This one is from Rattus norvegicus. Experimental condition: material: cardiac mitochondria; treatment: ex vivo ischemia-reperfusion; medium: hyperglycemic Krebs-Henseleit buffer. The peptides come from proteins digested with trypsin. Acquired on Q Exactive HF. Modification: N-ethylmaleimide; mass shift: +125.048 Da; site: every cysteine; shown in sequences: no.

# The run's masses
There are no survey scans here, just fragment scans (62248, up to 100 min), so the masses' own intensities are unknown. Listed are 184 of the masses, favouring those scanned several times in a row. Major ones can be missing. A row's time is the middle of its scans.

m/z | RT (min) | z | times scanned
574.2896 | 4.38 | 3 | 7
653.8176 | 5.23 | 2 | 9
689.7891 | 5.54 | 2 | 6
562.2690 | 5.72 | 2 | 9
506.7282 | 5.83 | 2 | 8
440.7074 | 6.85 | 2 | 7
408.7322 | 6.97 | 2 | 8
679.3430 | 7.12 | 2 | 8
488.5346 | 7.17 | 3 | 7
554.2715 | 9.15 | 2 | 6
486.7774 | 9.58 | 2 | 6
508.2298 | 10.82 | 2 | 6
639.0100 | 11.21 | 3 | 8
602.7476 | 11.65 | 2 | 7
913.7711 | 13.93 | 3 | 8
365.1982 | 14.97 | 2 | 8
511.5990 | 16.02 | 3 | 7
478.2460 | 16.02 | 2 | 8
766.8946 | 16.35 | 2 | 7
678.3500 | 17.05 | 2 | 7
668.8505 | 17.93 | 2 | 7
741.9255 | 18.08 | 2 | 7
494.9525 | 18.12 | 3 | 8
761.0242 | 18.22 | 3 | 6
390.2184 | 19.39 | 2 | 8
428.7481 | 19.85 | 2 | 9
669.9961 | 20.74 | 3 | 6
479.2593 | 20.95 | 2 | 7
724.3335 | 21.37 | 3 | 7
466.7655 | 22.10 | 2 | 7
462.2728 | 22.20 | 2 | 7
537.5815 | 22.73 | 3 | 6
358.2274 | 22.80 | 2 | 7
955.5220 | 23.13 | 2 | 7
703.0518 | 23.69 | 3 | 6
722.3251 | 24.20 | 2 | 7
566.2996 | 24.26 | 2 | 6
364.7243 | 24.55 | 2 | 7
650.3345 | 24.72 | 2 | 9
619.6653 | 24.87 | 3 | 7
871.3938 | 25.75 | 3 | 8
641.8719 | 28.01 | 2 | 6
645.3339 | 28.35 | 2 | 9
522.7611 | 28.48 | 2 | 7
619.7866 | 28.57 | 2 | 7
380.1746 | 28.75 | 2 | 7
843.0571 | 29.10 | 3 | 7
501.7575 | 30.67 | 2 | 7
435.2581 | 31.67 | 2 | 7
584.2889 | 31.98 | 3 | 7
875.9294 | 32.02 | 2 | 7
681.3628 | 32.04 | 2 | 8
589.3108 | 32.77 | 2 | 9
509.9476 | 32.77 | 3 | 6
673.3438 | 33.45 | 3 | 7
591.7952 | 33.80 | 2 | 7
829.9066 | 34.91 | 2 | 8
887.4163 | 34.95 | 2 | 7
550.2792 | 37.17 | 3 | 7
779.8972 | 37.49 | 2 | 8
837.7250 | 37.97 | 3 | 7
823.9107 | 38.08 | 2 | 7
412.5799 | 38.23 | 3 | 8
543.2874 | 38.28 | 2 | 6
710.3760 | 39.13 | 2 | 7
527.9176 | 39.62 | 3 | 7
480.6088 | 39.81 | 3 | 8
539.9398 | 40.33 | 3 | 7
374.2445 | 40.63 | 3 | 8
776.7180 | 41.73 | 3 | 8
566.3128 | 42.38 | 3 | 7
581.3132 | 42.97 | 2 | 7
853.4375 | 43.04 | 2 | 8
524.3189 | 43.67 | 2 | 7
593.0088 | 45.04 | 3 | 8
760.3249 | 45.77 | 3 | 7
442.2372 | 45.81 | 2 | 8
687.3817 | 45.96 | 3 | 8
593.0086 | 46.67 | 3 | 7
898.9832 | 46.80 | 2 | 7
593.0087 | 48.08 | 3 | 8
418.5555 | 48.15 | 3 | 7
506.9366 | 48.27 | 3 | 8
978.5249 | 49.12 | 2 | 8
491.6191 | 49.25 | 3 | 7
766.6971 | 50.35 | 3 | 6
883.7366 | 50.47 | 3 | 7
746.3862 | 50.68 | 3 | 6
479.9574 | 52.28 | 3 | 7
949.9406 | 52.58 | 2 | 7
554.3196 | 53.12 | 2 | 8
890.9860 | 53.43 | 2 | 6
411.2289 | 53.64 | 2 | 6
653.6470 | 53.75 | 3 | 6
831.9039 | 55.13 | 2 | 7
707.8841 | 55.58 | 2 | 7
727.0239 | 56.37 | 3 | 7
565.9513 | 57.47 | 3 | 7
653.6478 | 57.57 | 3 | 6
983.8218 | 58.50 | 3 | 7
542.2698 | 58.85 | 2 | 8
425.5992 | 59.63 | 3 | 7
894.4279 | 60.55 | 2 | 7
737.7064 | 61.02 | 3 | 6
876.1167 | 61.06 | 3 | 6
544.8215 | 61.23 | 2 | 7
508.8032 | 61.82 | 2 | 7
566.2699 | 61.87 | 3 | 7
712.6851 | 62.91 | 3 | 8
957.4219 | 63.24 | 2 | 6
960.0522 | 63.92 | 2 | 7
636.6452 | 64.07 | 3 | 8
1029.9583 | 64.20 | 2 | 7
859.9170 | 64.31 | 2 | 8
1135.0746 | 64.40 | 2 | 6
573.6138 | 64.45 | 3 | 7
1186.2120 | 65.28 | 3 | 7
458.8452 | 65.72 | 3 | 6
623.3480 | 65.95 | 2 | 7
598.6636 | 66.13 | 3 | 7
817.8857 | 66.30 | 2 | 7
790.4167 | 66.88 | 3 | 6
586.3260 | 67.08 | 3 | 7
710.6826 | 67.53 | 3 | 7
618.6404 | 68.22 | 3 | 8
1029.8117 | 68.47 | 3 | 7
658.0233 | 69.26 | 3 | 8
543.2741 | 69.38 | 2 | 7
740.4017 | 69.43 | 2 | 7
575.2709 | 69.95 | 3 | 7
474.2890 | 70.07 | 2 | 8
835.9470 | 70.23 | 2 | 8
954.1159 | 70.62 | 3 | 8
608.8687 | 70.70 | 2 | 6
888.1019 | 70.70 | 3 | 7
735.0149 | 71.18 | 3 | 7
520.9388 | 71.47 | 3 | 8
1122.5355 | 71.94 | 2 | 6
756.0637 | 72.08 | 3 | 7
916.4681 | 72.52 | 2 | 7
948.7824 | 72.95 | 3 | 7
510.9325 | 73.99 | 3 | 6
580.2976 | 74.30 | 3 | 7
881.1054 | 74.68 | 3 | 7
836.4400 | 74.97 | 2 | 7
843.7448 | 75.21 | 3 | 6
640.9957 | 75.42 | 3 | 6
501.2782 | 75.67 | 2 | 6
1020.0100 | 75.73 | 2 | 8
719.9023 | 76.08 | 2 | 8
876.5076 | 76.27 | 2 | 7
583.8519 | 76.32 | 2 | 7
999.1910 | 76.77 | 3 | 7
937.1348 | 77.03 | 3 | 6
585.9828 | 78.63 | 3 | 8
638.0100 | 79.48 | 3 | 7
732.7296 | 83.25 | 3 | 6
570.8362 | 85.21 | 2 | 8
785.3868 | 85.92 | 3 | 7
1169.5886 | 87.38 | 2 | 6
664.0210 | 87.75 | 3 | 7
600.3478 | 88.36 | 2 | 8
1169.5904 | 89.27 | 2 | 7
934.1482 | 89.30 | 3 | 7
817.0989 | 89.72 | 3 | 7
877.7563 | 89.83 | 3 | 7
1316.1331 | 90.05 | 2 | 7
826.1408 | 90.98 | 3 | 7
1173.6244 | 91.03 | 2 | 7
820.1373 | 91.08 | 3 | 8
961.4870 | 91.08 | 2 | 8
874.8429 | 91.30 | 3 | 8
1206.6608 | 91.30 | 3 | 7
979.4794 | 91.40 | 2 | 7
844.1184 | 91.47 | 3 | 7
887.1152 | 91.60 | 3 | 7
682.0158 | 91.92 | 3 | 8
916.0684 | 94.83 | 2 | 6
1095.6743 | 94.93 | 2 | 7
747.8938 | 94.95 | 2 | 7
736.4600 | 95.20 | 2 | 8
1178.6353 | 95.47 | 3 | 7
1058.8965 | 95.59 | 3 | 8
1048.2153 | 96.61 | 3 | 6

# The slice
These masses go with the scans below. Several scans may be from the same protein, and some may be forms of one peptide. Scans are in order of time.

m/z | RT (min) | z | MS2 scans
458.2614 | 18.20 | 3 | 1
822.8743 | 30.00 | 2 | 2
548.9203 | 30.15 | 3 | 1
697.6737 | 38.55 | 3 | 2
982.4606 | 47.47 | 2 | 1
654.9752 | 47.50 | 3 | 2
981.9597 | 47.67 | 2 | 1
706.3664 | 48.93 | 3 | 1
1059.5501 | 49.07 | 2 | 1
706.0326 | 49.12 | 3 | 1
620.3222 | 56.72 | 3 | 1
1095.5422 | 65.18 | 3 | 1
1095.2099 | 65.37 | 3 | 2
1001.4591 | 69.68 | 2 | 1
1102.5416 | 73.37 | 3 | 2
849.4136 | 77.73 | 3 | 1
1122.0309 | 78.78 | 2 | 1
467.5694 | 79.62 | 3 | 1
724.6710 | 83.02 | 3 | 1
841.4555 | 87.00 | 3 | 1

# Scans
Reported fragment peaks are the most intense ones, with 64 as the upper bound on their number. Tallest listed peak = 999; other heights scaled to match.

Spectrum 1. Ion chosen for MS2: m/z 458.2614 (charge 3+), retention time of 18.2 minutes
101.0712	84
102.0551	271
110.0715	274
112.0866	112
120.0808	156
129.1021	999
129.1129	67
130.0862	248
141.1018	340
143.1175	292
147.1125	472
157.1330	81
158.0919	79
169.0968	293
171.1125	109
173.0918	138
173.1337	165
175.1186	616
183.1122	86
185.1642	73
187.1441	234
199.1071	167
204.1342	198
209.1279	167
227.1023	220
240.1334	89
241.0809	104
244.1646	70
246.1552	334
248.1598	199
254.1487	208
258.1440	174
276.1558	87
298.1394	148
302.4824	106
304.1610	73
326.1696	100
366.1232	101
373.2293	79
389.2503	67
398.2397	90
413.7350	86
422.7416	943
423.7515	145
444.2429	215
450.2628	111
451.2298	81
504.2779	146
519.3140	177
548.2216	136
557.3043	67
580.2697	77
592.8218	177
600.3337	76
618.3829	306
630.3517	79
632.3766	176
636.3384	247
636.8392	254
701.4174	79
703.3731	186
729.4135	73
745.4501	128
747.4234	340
Fragment matches: -
Candidate: unassigned

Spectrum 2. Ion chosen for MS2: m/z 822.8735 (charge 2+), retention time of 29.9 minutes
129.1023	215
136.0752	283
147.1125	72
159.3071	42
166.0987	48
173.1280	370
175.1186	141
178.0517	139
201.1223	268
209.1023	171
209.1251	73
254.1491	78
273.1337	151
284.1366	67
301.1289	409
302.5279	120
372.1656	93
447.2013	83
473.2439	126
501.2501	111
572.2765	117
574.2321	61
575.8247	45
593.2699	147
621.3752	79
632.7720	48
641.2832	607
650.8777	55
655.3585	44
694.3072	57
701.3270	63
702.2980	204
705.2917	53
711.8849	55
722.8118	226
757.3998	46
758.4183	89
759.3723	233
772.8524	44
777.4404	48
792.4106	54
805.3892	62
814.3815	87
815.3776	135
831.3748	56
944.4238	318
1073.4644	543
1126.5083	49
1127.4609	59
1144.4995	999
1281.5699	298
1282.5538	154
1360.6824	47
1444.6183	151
Fragment matches: y9 at 1144.50 | y10 2+ at 641.28 | y8 at 1073.46 | internal YH at 301.13 | a2 at 173.13 | y7 at 944.42 | y10 at 1281.57 | imm. Y at 136.08 | b2 at 201.12 | y11 2+ at 722.81 | y5 at 702.30 | internal HA at 209.10 | b10-NH3 at 1282.55 | internal YH-CO at 273.13 | y11 at 1444.62 | y1 at 175.12 | y6 at 815.38 | b5 at 572.28 | b4 at 501.25 | internal YHA at 372.17 | b6 at 701.33 | y4 at 574.23 | y9-NH3 at 1127.46 | y9-H2O at 1126.51 | y10-NH3 2+ at 632.77
Candidate: TVYHAEEIQCNGR
Probability correct: 99%
Protein: Cysteine and glycine-rich protein 3 (Csrp3, P50463)

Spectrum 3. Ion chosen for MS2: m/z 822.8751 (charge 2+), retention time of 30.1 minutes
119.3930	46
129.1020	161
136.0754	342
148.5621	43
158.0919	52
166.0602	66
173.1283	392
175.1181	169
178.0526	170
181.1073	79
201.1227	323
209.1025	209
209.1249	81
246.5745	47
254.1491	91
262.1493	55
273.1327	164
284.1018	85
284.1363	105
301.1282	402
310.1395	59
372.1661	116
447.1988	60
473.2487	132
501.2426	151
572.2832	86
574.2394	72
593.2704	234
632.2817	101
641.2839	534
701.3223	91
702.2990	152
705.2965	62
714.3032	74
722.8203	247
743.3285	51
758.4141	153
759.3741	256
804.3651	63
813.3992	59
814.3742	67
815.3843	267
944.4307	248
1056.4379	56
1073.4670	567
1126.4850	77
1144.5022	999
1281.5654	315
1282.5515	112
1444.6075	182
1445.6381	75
Same precursor as scan 2 and at about the same time. Shared peaks include scan 2's y6, y7, y8, y9, y10, y10 2+, y11 and y11 2+.
Fragment matches: y9 at 1144.50 | y8 at 1073.47 | y10 2+ at 641.28 | internal YH at 301.13 | a2 at 173.13 | imm. Y at 136.08 | b2 at 201.12 | y10 at 1281.57 | y6 at 815.38 | y7 at 944.43 | y11 2+ at 722.82 | internal HA at 209.10 | y11 at 1444.61 | y1 at 175.12 | internal YH-CO at 273.13 | y5 at 702.30 | b4 at 501.24 | a4 at 473.25 | internal YHA at 372.17 | b10-NH3 at 1282.55 | y10-H2O 2+ at 632.28 | b6 at 701.32 | b5 at 572.28 | internal HA-CO at 181.11 | y9-H2O at 1126.49 | y11-NH3 2+ at 714.30 | y4 at 574.24 | parent-NH3 2+ at 814.37 | y8-NH3 at 1056.44 | y1-NH3 at 158.09
Candidate: TVYHAEEIQCNGR
Probability correct: 99%
Protein: Cysteine and glycine-rich protein 3 (Csrp3, P50463)

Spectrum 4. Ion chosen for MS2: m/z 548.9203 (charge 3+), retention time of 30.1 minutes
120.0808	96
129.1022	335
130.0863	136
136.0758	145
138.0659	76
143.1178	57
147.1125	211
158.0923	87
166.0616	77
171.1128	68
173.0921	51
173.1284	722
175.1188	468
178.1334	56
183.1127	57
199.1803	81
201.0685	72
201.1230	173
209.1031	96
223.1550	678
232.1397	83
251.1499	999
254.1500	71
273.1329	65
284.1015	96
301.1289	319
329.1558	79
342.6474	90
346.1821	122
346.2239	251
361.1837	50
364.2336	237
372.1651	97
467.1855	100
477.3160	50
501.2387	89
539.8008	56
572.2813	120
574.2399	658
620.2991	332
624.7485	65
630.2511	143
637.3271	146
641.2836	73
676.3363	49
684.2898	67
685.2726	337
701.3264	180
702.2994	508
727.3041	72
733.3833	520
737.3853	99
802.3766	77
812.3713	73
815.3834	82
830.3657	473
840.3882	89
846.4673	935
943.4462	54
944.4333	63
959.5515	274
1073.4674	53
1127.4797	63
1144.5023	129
The same neutral mass as scan 3, at another charge and at about the same time. The peaks in common include that scan's y1, y4, y5, y6, y7, y8, y9 and y10 2+.
Fragment matches: a2 at 173.13 | y4 at 574.24 | y5 at 702.30 | b7 at 830.37 | y1 at 175.12 | y5-NH3 at 685.27 | internal YH at 301.13 | b6 at 701.33 | b2 at 201.12 | imm. Y at 136.08 | y9 at 1144.50 | y3 at 346.18 | b5 at 572.28 | internal HAEE at 467.19 | internal YHA at 372.17 | internal HA at 209.10 | b4 at 501.24 | y1-NH3 at 158.09 | y2 at 232.14 | y6 at 815.38 | y3-NH3 at 329.16 | a7 at 802.38 | y10 2+ at 641.28 | b12-NH3 2+ at 727.30 | internal YH-CO at 273.13 | y7 at 944.43 | y9-NH3 at 1127.48 | b2-H2O at 183.11 | b8 at 943.45 | y8 at 1073.47
Candidate: TVYHAEEIQCNGR
Probability correct: 99%
Protein: Cysteine and glycine-rich protein 3 (Csrp3, P50463)
Looks chimeric with: HLIIGVSSDR/2 at m/z 548.81, with b2 at 251.15 | b3 at 364.23 | b4 at 477.32 | y6 at 620.30 | y7 at 733.38 | y8 at 846.47 | y9 at 959.55

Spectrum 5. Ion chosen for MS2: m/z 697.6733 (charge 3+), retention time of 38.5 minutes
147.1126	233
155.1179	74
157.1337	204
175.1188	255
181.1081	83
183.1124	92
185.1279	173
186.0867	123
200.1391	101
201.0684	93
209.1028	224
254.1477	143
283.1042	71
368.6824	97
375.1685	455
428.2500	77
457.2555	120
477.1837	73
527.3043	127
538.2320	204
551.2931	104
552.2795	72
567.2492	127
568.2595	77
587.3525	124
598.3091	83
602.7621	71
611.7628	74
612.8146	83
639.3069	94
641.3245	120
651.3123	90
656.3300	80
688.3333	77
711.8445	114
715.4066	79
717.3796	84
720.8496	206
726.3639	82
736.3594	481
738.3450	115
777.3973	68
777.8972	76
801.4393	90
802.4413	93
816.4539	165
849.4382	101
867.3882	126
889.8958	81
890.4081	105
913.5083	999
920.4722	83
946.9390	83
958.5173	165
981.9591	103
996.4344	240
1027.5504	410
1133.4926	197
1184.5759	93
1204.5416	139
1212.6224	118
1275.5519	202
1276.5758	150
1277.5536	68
Fragment matches: y2 at 375.17 | y7 at 996.43 | y1 at 147.11 | b14 2+ at 720.85 | y3 at 538.23 | y10 at 1275.55 | y8 at 1133.49 | b10 at 958.52 | b8 at 816.45 | y9 at 1204.54 | y8 2+ at 567.25 | y6 at 867.39 | y12 2+ at 738.35 | b14-H2O 2+ at 711.84 | y17 2+ at 981.96 | b2 at 200.14 | b2-NH3 at 183.11 | y4 at 651.31 | b7 at 717.38 | b12 2+ at 612.81 | y15 2+ at 889.90 | b13 2+ at 656.33 | b4 at 428.25 | b15 2+ M+1 at 777.90 | y9 2+ at 602.76 | b15 2+ at 777.40
Candidate: KALDSTTVAAHESEIYCK
Probability correct: 99%
Protein: Cysteine and glycine-rich protein 3 (Csrp3, P50463)

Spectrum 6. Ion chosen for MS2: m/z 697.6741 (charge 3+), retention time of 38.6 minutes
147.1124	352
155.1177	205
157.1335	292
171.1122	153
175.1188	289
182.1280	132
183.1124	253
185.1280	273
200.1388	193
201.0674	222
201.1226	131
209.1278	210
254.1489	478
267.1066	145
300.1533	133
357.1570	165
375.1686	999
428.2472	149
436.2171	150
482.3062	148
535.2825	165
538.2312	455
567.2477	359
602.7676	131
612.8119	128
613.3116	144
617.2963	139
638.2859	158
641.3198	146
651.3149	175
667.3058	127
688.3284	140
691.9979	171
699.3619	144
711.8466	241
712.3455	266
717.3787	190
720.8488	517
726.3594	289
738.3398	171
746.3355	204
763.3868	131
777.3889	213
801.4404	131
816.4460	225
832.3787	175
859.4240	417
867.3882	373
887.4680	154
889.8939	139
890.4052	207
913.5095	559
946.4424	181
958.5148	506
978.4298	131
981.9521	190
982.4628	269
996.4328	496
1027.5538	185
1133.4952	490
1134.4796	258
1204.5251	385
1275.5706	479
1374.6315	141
The same precursor as scan 5 and at about the same time. Shared peaks include that scan's y8, y8 2+, y9, y9 2+, y10, y12 2+, y15 2+ and y17 2+.
Fragment matches: y2 at 375.17 | b14 2+ at 720.85 | b10 at 958.51 | y7 at 996.43 | y8 at 1133.50 | y10 at 1275.57 | y3 at 538.23 | y9 at 1204.53 | y6 at 867.39 | y8 2+ at 567.25 | y1 at 147.11 | internal AL-CO at 157.13 | internal AL at 185.13 | b14-NH3 2+ at 712.35 | b2-NH3 at 183.11 | b14-H2O 2+ at 711.85 | b8 at 816.45 | b15 2+ at 777.39 | b2 at 200.14 | b7 at 717.38 | y17 2+ at 981.95 | y16 2+ at 946.44 | y14 2+ at 832.38 | y4 at 651.31 | y12 2+ at 738.34 | parent-NH3 3+ at 692.00 | y2-H2O at 357.16 | y10 2+ at 638.29 | internal VA at 171.11 | b4 at 428.25 | internal HE at 267.11 | b7-H2O at 699.36 | b12 2+ M+1 at 613.31 | y11 at 1374.63 | y15 2+ at 889.89 | b6-NH3 2+ at 300.15 | b2-H2O at 182.13 | y9 2+ at 602.77 | y7-H2O at 978.43 | internal TV at 201.12 | b12 2+ at 612.81
Candidate: KALDSTTVAAHESEIYCK
Probability correct: 99%
Protein: Cysteine and glycine-rich protein 3 (Csrp3, P50463)

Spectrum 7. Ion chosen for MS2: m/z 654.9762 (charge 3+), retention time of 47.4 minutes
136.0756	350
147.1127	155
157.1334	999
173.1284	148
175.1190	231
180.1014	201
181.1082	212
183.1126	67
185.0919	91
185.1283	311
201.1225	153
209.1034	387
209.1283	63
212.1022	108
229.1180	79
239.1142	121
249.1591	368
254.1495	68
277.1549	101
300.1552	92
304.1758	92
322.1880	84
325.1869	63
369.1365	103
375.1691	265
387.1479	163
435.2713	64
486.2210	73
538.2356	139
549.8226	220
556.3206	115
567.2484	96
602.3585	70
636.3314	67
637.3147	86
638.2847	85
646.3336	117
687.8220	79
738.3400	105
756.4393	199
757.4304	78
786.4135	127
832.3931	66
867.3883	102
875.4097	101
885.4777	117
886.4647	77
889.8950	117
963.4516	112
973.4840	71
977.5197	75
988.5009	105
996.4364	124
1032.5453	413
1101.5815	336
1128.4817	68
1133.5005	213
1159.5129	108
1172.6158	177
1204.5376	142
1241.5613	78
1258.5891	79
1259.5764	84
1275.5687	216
Compared with scan 5, the neutral mass is about 128.09 Da lighter. The peaks in common include scan 5's y6, y7, y8, y8 2+, y9, y10, y12 2+ and y15 2+. Moved by the same mass: scan 5's b4 to 300.16 (b3 here).
Fragment matches: a2 at 157.13 | imm. Y at 136.08 | b2 at 185.13 | y2 at 375.17 | y10 at 1275.57 | y8 at 1133.50 | y1 at 147.11 | y9 at 1204.54 | y3 at 538.24 | y7 at 996.44 | y15 2+ at 889.90 | y12 2+ at 738.34 | y6 at 867.39 | y8 2+ at 567.25 | b3 at 300.16 | y10 2+ at 638.28 | y11 2+ at 687.82 | y14 2+ at 832.39
Candidate: ALDSTTVAAHESEIYCK
Probability correct: 99%
Protein: Cysteine and glycine-rich protein 3 (Csrp3, P50463)

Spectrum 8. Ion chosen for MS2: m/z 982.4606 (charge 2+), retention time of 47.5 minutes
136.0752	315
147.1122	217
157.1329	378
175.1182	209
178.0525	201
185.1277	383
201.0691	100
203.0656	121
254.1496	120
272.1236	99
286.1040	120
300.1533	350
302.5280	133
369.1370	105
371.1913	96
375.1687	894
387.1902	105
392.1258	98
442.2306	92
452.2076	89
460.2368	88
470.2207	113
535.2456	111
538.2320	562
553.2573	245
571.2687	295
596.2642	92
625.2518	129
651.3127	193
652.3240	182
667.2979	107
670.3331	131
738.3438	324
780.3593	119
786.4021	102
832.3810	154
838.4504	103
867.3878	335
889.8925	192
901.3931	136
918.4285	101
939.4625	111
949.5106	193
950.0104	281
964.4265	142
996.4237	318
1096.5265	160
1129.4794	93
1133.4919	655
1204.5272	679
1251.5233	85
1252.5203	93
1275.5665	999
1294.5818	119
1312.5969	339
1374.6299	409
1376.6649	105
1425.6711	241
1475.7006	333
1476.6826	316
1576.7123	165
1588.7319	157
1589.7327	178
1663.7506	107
Fragment matches: y10 at 1275.57 | y2 at 375.17 | y9 at 1204.53 | y8 at 1133.49 | y3 at 538.23 | y11 at 1374.63 | b2 at 185.13 | a2 at 157.13 | b3 at 300.15 | b13 at 1312.60 | y6 at 867.39 | y12 at 1475.70 | y12 2+ at 738.34 | y7 at 996.42 | imm. Y at 136.08 | b6-H2O at 571.27 | b14 at 1425.67 | y1 at 147.11 | y4 at 651.31 | y15 2+ at 889.89 | b15 M+1 at 1589.73 | y13 at 1576.71 | b11 at 1096.53 | b15 at 1588.73 | y14 2+ at 832.38 | b7-H2O at 670.33 | internal DS at 203.07 | y5 at 780.36 | b13-H2O at 1294.58 | b5-H2O at 470.22 | y14 at 1663.75 | b4 at 387.19 | internal YC at 392.13
Candidate: ALDSTTVAAHESEIYCK selected as M+1
Probability correct: 99%
Protein: Cysteine and glycine-rich protein 3 (Csrp3, P50463)

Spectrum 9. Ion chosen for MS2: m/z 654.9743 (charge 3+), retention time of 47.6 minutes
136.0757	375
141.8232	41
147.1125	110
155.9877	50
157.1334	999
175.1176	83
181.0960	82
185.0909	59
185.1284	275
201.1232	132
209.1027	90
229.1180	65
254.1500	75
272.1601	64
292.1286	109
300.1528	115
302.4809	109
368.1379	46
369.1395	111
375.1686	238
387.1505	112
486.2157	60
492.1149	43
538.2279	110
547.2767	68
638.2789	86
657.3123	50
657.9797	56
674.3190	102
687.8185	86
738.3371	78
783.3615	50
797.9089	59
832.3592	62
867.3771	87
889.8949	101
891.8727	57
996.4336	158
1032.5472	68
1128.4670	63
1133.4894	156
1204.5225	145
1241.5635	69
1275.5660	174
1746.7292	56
Same precursor as scan 7 and at about the same time. Recurring here: scan 7's y7, y8, y9, y10, y10 2+, y11 2+, y12 2+ and y15 2+.
Fragment matches: a2 at 157.13 | imm. Y at 136.08 | b2 at 185.13 | y2 at 375.17 | y10 at 1275.57 | y7 at 996.43 | y8 at 1133.49 | y9 at 1204.52 | internal TV at 201.12 | b3 at 300.15 | y1 at 147.11 | y3 at 538.23 | y15 2+ at 889.89 | internal AH at 209.10 | y6 at 867.38 | y10 2+ at 638.28 | y11 2+ at 687.82 | y12 2+ at 738.34 | internal LD at 229.12 | a3 at 272.16
Candidate: ALDSTTVAAHESEIYCK
Probability correct: 99%
Protein: Cysteine and glycine-rich protein 3 (Csrp3, P50463)

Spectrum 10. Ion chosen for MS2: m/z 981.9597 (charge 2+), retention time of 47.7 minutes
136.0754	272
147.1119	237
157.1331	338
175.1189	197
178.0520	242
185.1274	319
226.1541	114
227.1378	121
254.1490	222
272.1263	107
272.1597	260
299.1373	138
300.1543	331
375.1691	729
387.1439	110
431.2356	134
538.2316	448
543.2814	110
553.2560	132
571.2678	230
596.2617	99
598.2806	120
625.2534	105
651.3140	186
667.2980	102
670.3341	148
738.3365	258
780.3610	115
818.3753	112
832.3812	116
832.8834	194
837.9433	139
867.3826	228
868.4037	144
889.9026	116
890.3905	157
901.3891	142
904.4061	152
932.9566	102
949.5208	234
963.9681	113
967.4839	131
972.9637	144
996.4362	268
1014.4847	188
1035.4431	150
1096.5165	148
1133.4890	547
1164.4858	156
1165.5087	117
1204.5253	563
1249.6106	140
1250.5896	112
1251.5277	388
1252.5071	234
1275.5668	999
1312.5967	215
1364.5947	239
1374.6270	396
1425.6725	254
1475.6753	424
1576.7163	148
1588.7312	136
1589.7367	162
The same neutral mass as scan 7, at another charge and at about the same time. The peaks in common include that scan's y6, y7, y8, y9, y10, y12 2+, y14 2+ and y15 2+.
Fragment matches: y10 at 1275.57 | y2 at 375.17 | y9 at 1204.53 | y8 at 1133.49 | y3 at 538.23 | y12 at 1475.68 | y11 at 1374.63 | a2 at 157.13 | b3 at 300.15 | b2 at 185.13 | imm. Y at 136.08 | y7 at 996.44 | a3 at 272.16 | y12 2+ at 738.34 | b14 at 1425.67 | y1 at 147.11 | b6-H2O at 571.27 | y6 at 867.38 | b13 at 1312.60 | y14 2+ M+1 at 832.88 | y4 at 651.31 | b15 M+1 at 1589.74 | y13 at 1576.72 | b7-H2O at 670.33 | b11 at 1096.52 | parent-H2O 2+ at 972.96 | b15 at 1588.73 | b10 at 967.48 | y14 2+ at 832.38 | y15 2+ at 889.90 | y5 at 780.36
Candidate: ALDSTTVAAHESEIYCK
Probability correct: 99%
Protein: Cysteine and glycine-rich protein 3 (Csrp3, P50463)

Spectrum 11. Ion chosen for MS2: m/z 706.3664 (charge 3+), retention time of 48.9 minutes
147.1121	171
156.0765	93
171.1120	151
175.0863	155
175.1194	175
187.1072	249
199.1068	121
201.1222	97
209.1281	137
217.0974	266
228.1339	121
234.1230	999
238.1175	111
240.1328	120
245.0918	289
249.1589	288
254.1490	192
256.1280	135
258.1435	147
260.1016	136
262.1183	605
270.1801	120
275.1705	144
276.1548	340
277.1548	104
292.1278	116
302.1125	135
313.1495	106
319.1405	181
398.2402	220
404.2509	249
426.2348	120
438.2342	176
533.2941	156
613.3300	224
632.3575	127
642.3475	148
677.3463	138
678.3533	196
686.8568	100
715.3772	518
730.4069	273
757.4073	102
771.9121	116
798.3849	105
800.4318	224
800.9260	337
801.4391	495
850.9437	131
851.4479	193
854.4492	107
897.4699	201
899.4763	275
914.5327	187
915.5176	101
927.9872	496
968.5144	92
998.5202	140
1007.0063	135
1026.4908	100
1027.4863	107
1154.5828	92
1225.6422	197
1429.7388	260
Fragment matches: a2 at 234.12 | b2 at 262.12 | y13 2+ at 715.38 | y18 2+ at 927.99 | y2 at 276.15 | b2-NH3 at 245.09 | y17 2+ at 899.48 | y13 at 1429.74 | y3 at 404.25 | y15 2+ at 800.43 | y11 2+ at 613.33 | y7 at 897.47 | y11 at 1225.64 | y12-NH3 2+ at 678.35 | y16 2+ M+1 at 851.45 | b3 at 319.14 | y4 at 533.29 | internal GI at 171.11 | y2-H2O at 258.14 | y8 at 998.52 | internal GPT at 256.13 | b3-NH3 at 302.11 | y16 2+ at 850.94 | y5 at 632.36 | internal QV at 228.13 | internal PT at 199.11 | internal PTGIG at 426.23 | y14 2+ at 771.91 | internal GPT-H2O at 238.12 | internal GPTG at 313.15 | y12 2+ at 686.86
Candidate: NFGPTGIGFGGLTHQVEKKE selected as M+1
Probability correct: 99%
Protein: Cysteine and glycine-rich protein 3 (Csrp3, P50463)

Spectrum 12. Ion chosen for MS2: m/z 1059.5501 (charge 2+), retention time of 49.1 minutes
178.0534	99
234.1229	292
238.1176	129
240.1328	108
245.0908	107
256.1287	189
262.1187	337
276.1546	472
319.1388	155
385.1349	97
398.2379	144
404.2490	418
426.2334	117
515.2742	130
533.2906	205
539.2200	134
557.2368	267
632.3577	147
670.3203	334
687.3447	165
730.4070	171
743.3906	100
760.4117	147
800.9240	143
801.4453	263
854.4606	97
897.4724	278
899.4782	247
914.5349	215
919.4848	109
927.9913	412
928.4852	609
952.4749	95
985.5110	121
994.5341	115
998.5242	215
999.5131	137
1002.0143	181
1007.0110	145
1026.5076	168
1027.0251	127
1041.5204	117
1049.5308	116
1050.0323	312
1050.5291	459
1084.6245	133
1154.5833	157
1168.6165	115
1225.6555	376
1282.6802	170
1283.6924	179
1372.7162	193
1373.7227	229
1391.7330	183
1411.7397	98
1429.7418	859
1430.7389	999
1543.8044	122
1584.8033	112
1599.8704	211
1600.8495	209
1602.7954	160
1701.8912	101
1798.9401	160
Fragment matches: y13 M+1 at 1430.74 | y13 at 1429.74 | y18 2+ M+1 at 928.49 | y2 at 276.15 | parent-NH3 2+ M+1 at 1050.53 | y3 at 404.25 | y18 2+ at 927.99 | y11 at 1225.66 | b2 at 262.12 | b7-NH3 at 670.32 | parent-NH3 2+ at 1050.03 | a2 at 234.12 | y7 at 897.47 | b6-NH3 at 557.24 | y17 2+ at 899.48 | y12 M+1 at 1373.72 | y8 at 998.52 | y15 at 1599.87 | y4 at 533.29 | y12 at 1372.72 | internal GPT at 256.13 | b7 at 687.34 | b3 at 319.14 | y5 at 632.36 | y6 at 760.41 | y4-H2O at 515.27 | internal GPT-H2O at 238.12 | internal PTGIG at 426.23 | parent-H2O 2+ at 1049.53 | y10 at 1168.62 | y18-NH3 2+ at 919.48 | b2-NH3 at 245.09 | y6-NH3 at 743.39 | y13-H2O at 1411.74
Candidate: NFGPTGIGFGGLTHQVEKKE selected as M+2
Probability correct: 99%
Protein: Cysteine and glycine-rich protein 3 (Csrp3, P50463)

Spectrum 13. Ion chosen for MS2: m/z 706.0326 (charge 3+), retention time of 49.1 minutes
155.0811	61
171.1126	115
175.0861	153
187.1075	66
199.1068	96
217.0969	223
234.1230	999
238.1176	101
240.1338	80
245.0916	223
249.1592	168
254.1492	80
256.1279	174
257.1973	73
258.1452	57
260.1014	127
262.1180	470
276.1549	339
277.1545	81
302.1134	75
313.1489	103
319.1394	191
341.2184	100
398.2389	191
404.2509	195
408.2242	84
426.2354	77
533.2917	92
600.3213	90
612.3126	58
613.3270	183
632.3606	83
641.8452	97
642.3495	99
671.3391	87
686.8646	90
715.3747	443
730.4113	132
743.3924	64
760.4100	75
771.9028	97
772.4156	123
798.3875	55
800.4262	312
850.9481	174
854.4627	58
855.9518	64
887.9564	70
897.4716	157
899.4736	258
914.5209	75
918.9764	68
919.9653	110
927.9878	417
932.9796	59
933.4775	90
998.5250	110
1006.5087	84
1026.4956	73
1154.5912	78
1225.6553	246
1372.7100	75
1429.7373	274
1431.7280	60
Fragment matches: a2 at 234.12 | b2 at 262.12 | y13 2+ at 715.37 | y18 2+ at 927.99 | y2 at 276.15 | y15 2+ at 800.43 | y13 at 1429.74 | y17 2+ at 899.47 | y11 at 1225.66 | b2-NH3 at 245.09 | y3 at 404.25 | b3 at 319.14 | y11 2+ at 613.33 | internal GPT at 256.13 | y16 2+ at 850.95 | y7 at 897.47 | internal GI at 171.11 | y8 at 998.53 | internal GPTG at 313.15 | internal GPT-H2O at 238.12 | internal PT at 199.11 | y4 at 533.29 | y12 2+ at 686.86 | y5 at 632.36 | internal PTGIG at 426.24 | b3-NH3 at 302.11 | y12 at 1372.71 | y6 at 760.41 | internal KK at 257.20 | y18-H2O 2+ at 918.98 | y6-NH3 at 743.39 | internal GP at 155.08 | y2-H2O at 258.15
Candidate: NFGPTGIGFGGLTHQVEKKE
Probability correct: 99%
Protein: Cysteine and glycine-rich protein 3 (Csrp3, P50463)

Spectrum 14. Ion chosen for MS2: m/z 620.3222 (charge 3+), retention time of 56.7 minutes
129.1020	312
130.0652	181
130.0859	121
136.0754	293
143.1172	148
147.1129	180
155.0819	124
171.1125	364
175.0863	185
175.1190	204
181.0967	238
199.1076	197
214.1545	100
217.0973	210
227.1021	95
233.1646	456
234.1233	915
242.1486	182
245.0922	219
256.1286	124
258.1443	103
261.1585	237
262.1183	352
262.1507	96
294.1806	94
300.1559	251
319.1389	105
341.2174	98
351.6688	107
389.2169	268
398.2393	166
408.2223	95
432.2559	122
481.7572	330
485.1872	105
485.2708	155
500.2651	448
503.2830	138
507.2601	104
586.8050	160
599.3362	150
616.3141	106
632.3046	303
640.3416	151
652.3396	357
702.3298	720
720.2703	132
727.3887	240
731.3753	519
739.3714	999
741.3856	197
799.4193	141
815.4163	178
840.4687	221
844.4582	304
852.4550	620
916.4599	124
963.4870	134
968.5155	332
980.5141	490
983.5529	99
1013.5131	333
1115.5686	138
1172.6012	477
Compared with scan 13, the neutral mass is about 257.13 Da lighter. Recurring here: that scan's b2 and b3. Shifted by that mass: scan 13's y6 to 503.28 (y4 here), y7 to 640.34 (y5 here), y8 to 741.39 (y6 here), y11 to 968.52 (y9 here), y12 to 1115.57 (y10 here).
Fragment matches: a2 at 234.12 | y11 at 1172.60 | b2 at 262.12 | y9 at 968.52 | y1-H2O at 129.10 | b2-NH3 at 245.09 | y6 at 741.39 | y1 at 147.11 | y11 2+ at 586.81 | y4-H2O at 485.27 | y5 at 640.34 | y16 2+ at 799.42 | y10 at 1115.57 | y4 at 503.28 | internal GPT at 256.13 | y1-NH3 at 130.09 | b3 at 319.14 | y2-H2O at 258.14
Candidate: NFGPTGIGFGGLTHQVEK
Probability correct: 99%
Protein: Cysteine and glycine-rich protein 3 (Csrp3, P50463)

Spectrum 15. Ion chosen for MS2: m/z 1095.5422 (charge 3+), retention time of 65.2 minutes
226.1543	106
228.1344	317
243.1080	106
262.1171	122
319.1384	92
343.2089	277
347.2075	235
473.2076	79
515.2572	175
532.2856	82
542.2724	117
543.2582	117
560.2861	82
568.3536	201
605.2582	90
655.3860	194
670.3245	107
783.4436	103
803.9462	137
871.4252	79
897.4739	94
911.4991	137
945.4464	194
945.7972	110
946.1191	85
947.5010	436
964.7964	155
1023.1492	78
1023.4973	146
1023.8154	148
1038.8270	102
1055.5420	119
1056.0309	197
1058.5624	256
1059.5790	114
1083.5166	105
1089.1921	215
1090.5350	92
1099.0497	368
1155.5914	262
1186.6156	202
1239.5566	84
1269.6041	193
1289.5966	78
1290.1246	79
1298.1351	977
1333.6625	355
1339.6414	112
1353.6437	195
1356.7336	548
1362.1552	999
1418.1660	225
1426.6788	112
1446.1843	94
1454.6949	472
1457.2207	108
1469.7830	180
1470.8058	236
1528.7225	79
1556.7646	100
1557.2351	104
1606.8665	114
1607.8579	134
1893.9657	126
Fragment matches: y25 2+ at 1362.16 | y23 2+ at 1298.14 | y12 at 1356.73 | y27 2+ at 1454.69 | y17 2+ at 947.50 | y20 2+ at 1099.05 | y24 2+ at 1333.66 | b3 at 228.13 | y3 at 343.21 | y21 2+ at 1155.59 | y9 at 1058.56 | parent-NH3 3+ at 1089.19 | y10 at 1186.62 | y5 at 568.35 | y25-NH3 2+ at 1353.64 | y6 at 655.39 | y22 2+ at 1269.60 | y14 2+ at 803.95 | y8 at 911.50 | y14 M+1 at 1607.86 | y17 at 1893.97 | internal GFG at 262.12 | y19 2+ at 1055.54 | b6-H2O at 542.27 | b6-NH3 at 543.26 | y14 at 1606.87 | b8-H2O at 670.32 | internal GQG at 243.11 | internal PK at 226.15 | y7 at 783.44 | y29 2+ at 1556.76 | y27-NH3 2+ at 1446.18 | y20-NH3 2+ at 1090.54 | a6 at 532.29 | b6 at 560.29 | y23-NH3 2+ at 1289.60
Candidate: GIGFGQGAGCLSTDTGEHLGLQFQQSPKPAR selected as M+2
Probability correct: 99%
Protein: Cysteine and glycine-rich protein 3 (Csrp3, P50463)

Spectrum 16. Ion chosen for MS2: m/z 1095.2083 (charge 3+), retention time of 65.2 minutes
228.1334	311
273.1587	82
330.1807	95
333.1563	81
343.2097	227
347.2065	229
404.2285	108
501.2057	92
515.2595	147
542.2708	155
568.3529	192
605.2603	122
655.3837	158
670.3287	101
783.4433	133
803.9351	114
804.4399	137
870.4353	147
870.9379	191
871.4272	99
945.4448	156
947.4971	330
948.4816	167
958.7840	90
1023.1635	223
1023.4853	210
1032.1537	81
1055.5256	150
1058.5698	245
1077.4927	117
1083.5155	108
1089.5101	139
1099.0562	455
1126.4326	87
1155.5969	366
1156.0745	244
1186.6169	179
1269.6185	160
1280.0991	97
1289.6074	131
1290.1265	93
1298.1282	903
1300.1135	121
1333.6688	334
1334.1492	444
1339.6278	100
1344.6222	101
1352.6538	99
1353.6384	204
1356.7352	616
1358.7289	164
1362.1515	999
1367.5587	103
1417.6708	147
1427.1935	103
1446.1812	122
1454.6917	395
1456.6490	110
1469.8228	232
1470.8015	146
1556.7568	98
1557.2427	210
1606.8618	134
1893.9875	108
Fragment matches: y25 2+ at 1362.15 | y23 2+ at 1298.13 | y12 at 1356.74 | y20 2+ at 1099.06 | y27 2+ at 1454.69 | y21 2+ at 1155.60 | y24 2+ at 1333.67 | y17 2+ at 947.50 | b3 at 228.13 | y9 at 1058.57 | y13 at 1469.82 | y3 at 343.21 | y25-NH3 2+ at 1353.64 | y5 at 568.35 | y10 at 1186.62 | y22 2+ at 1269.62 | y6 at 655.38 | b6-H2O at 542.27 | y19 2+ at 1055.53 | y26-NH3 2+ at 1417.67 | y14 2+ M+1 at 804.44 | y14 at 1606.86 | y7 at 783.44 | y23-NH3 2+ at 1289.61 | y27-NH3 2+ at 1446.18 | y14 2+ at 803.94 | y17 at 1893.99 | b8-H2O at 670.33 | y29 2+ at 1556.76 | internal FGQ at 333.16
Candidate: GIGFGQGAGCLSTDTGEHLGLQFQQSPKPAR selected as M+1
Probability correct: 99%
Protein: Cysteine and glycine-rich protein 3 (Csrp3, P50463)

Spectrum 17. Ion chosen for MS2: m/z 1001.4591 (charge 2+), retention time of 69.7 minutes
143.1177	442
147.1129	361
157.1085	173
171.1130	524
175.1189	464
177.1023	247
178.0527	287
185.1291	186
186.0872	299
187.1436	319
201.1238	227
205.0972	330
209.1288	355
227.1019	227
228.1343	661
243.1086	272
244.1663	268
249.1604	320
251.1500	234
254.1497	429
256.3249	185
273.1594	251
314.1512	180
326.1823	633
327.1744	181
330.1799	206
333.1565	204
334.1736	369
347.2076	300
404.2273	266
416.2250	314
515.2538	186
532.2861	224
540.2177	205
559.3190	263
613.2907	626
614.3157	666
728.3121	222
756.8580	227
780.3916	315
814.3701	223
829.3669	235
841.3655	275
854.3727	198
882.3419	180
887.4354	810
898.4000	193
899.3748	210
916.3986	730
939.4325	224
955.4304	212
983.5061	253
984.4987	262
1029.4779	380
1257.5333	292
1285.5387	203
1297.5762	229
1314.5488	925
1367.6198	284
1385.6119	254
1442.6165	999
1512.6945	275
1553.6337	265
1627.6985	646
Fragment matches: y14 at 1442.62 | y12 at 1314.55 | y9 at 916.40 | b3 at 228.13 | y16 at 1627.70 | y3 at 326.18 | y6 at 613.29 | b2 at 171.11 | a2 at 143.12 | y10 at 1029.48 | internal GF at 205.10 | internal GQ at 186.09 | y11 at 1257.53 | internal GQG at 243.11 | y15-NH3 at 1553.63 | y13 at 1385.61 | internal GF-CO at 177.10 | y8 at 829.37 | internal HL at 251.15 | internal LS at 201.12 | y16 2+ at 814.37 | y7 at 728.31 | b19-NH3 2+ at 955.43 | internal FGQ at 333.16 | y9-H2O at 898.40 | y10 2+ at 515.25
Candidate: GIGFGQGAGCLSTDTGEHLG
Probability correct: 99%
Protein: Cysteine and glycine-rich protein 3 (Csrp3, P50463)

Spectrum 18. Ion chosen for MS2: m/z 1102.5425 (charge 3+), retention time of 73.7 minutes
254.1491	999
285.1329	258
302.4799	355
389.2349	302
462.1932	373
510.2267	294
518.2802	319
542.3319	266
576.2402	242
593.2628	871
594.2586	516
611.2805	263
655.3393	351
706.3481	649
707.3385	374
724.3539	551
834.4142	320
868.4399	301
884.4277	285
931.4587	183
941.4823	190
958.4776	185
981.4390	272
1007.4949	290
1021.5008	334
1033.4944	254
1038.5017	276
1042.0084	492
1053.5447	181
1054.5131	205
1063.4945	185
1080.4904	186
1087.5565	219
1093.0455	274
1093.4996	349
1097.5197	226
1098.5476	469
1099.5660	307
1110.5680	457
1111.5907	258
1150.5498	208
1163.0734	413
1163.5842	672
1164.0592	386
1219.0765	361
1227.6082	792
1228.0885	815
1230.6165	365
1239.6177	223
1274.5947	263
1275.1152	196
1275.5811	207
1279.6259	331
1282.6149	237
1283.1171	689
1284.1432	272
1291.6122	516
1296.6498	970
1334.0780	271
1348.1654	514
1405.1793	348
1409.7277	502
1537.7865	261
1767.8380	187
Fragment matches: -
Candidate: no reliable match

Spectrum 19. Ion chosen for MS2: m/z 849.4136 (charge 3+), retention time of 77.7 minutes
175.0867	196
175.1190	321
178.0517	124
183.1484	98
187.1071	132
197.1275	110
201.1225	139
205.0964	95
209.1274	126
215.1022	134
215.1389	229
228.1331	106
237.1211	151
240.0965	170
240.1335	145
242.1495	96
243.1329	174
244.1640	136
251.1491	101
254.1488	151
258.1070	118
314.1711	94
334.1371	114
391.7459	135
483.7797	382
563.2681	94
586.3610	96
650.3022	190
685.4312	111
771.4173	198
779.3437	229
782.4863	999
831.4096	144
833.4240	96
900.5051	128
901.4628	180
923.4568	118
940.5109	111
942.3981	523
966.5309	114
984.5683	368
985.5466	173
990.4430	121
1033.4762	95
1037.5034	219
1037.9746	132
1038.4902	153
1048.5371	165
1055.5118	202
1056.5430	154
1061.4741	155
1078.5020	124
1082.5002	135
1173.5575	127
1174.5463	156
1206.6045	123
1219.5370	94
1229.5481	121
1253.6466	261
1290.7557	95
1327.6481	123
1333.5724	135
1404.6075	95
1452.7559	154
Fragment matches: -
Candidate: not identified

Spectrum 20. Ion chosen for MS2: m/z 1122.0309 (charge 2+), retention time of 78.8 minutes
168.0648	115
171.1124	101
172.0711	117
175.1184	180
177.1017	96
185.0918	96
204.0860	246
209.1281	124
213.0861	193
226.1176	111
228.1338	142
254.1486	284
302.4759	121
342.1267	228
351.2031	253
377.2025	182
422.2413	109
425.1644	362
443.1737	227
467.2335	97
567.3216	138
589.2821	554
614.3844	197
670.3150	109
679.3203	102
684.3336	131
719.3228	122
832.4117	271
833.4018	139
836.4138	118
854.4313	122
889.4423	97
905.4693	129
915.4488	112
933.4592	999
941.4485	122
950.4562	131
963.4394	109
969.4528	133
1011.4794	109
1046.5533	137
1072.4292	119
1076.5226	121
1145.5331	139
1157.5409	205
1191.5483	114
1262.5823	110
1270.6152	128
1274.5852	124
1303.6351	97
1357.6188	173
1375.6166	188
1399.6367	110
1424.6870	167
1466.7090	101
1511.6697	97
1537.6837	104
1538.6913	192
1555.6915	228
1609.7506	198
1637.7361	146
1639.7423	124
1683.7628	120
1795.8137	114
Against scan 17, the neutral mass is about 241.14 Da heavier. The peaks in common include that scan's b2 and b3. Shifted by that mass: scan 17's y3 to 567.32 (y5 here), y6 to 854.43 (y8 here), y7 to 969.45 (y9 here), y9 to 1157.54 (y11 here), y10 to 1270.62 (y12 here).
Fragment matches: y14 at 1555.69 | y11 at 1157.54 | y14-NH3 at 1538.69 | b3 at 228.13 | y5 at 567.32 | y9 at 969.45 | y12 at 1270.62 | b13 at 1274.59 | y8 at 854.43 | y16 at 1683.76 | y8-H2O at 836.41 | y14-H2O at 1537.68 | b2 at 171.11
Candidate: GIGFGQGAGCLSTDTGEHLGLQ
Probability correct: 90%
Protein: Cysteine and glycine-rich protein 3 (Csrp3, P50463)

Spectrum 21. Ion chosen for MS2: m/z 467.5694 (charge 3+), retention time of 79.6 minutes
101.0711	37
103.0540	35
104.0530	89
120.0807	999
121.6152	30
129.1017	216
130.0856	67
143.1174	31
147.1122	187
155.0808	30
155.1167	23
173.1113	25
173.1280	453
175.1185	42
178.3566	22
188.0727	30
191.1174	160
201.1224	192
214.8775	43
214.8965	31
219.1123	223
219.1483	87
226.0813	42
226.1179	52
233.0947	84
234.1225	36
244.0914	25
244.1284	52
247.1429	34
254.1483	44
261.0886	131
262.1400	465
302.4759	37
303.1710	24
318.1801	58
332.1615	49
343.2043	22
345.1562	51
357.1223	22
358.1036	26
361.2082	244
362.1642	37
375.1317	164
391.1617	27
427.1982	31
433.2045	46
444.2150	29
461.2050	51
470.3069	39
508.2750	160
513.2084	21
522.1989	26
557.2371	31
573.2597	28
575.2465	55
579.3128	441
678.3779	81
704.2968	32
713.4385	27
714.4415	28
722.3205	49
Fragment matches: -
Candidate: no confident match

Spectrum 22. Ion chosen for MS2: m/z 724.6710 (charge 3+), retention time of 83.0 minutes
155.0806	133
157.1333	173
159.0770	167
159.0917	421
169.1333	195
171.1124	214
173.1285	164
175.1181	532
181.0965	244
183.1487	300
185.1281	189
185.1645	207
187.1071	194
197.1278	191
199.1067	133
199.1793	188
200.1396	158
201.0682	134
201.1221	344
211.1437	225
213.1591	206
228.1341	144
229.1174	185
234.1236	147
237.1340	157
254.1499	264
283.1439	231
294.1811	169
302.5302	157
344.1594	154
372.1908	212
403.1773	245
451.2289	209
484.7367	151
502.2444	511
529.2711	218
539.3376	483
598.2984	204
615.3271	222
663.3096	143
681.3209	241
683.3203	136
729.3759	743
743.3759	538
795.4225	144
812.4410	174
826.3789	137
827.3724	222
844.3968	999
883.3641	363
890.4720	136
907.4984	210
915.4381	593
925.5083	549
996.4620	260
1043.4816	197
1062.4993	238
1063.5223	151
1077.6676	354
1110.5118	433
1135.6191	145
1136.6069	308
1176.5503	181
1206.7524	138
Fragment matches: y6 at 844.40 | y5 at 729.38 | y7 at 915.44 | y1 at 175.12 | y3 at 502.24 | b9 at 1110.51 | b7 at 883.36 | b8 at 996.46 | y2 at 403.18 | y8 at 1062.50 | y6-NH3 at 827.37 | y4 at 615.33 | b4 at 451.23 | b5 at 598.30 | a2 at 187.11 | y9 at 1176.55 | y6-H2O at 826.38
Candidate: VDVHFCGINFADNLVCR
Probability correct: 99%
Protein: Quinone oxidoreductase-like protein 2 (B0BNC9)

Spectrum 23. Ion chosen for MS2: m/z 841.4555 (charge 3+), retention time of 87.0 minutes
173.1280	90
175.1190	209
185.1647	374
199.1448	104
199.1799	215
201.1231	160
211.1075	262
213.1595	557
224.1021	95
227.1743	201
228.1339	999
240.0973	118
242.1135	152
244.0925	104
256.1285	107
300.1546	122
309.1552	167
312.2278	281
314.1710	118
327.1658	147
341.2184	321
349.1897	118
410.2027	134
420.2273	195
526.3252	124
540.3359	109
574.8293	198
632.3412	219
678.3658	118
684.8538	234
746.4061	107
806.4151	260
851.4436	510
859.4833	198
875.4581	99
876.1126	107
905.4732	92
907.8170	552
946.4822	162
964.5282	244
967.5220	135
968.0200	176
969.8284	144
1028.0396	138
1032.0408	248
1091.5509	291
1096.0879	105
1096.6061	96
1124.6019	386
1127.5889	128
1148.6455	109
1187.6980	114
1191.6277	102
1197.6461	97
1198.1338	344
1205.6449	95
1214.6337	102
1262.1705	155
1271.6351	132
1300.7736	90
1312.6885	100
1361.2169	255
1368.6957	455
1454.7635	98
Fragment matches: b2 at 213.16 | y8 at 851.44 | y13 at 1368.70 | a2 at 185.16 | b3 at 312.23 | y9 at 964.53 | y13 2+ at 684.85 | y4 at 420.23 | internal PGS at 242.11 | internal PAGT at 327.17 | y12 at 1271.64 | y10 at 1127.59 | b5 at 526.33 | internal TTP at 300.15 | internal VVD at 314.17 | y3 at 349.19 | internal SPA at 256.13 | y11 at 1214.63 | internal PGS-H2O at 224.10
Candidate: LVVVDISPAGTTPGSYLGNFIAAMK selected as M+1
Probability correct: 90%
Protein: sn-1-specific diacylglycerol lipase ABHD11 (Abhd11, A0A8I6AS56)

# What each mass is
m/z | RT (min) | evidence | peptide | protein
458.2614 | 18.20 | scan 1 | unlabelled | -
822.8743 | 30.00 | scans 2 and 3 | TVYHAEEIQCNGR | Csrp3
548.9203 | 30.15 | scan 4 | TVYHAEEIQCNGR | Csrp3
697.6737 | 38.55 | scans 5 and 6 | KALDSTTVAAHESEIYCK | Csrp3
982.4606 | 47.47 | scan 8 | ALDSTTVAAHESEIYCK selected as M+1 | Csrp3
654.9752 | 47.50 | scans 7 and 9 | ALDSTTVAAHESEIYCK | Csrp3
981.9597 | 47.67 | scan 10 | ALDSTTVAAHESEIYCK | Csrp3
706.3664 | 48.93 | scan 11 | NFGPTGIGFGGLTHQVEKKE selected as M+1 | Csrp3
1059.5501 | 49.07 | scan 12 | NFGPTGIGFGGLTHQVEKKE selected as M+2 | Csrp3
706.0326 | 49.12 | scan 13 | NFGPTGIGFGGLTHQVEKKE | Csrp3
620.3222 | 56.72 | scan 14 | NFGPTGIGFGGLTHQVEK | Csrp3
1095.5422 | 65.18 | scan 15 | GIGFGQGAGCLSTDTGEHLGLQFQQSPKPAR selected as M+2 | Csrp3
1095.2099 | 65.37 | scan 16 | GIGFGQGAGCLSTDTGEHLGLQFQQSPKPAR selected as M+1 | Csrp3
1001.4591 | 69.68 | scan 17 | GIGFGQGAGCLSTDTGEHLG | Csrp3
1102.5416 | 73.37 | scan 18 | unlabelled | -
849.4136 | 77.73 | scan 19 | unlabelled | -
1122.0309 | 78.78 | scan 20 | GIGFGQGAGCLSTDTGEHLGLQ | Csrp3
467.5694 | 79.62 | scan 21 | unlabelled | -
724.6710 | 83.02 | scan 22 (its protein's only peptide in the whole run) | VDVHFCGINFADNLVCR | Quinone oxidoreductase-like protein 2 (B0BNC9) (rests on one peptide)
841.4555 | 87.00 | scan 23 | LVVVDISPAGTTPGSYLGNFIAAMK selected as M+1 | Abhd11

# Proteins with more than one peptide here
- Scans 2, 3, 4, 5, 6, 7, 8, 9, 10, 11, 12, 13, 14, 15, 16, 17 and 20: 8 peptides of Cysteine and glycine-rich protein 3 (Csrp3, P50463). These scans cover residues 16-28, 42-59, 70-100 and 175-194 of its 194 residues.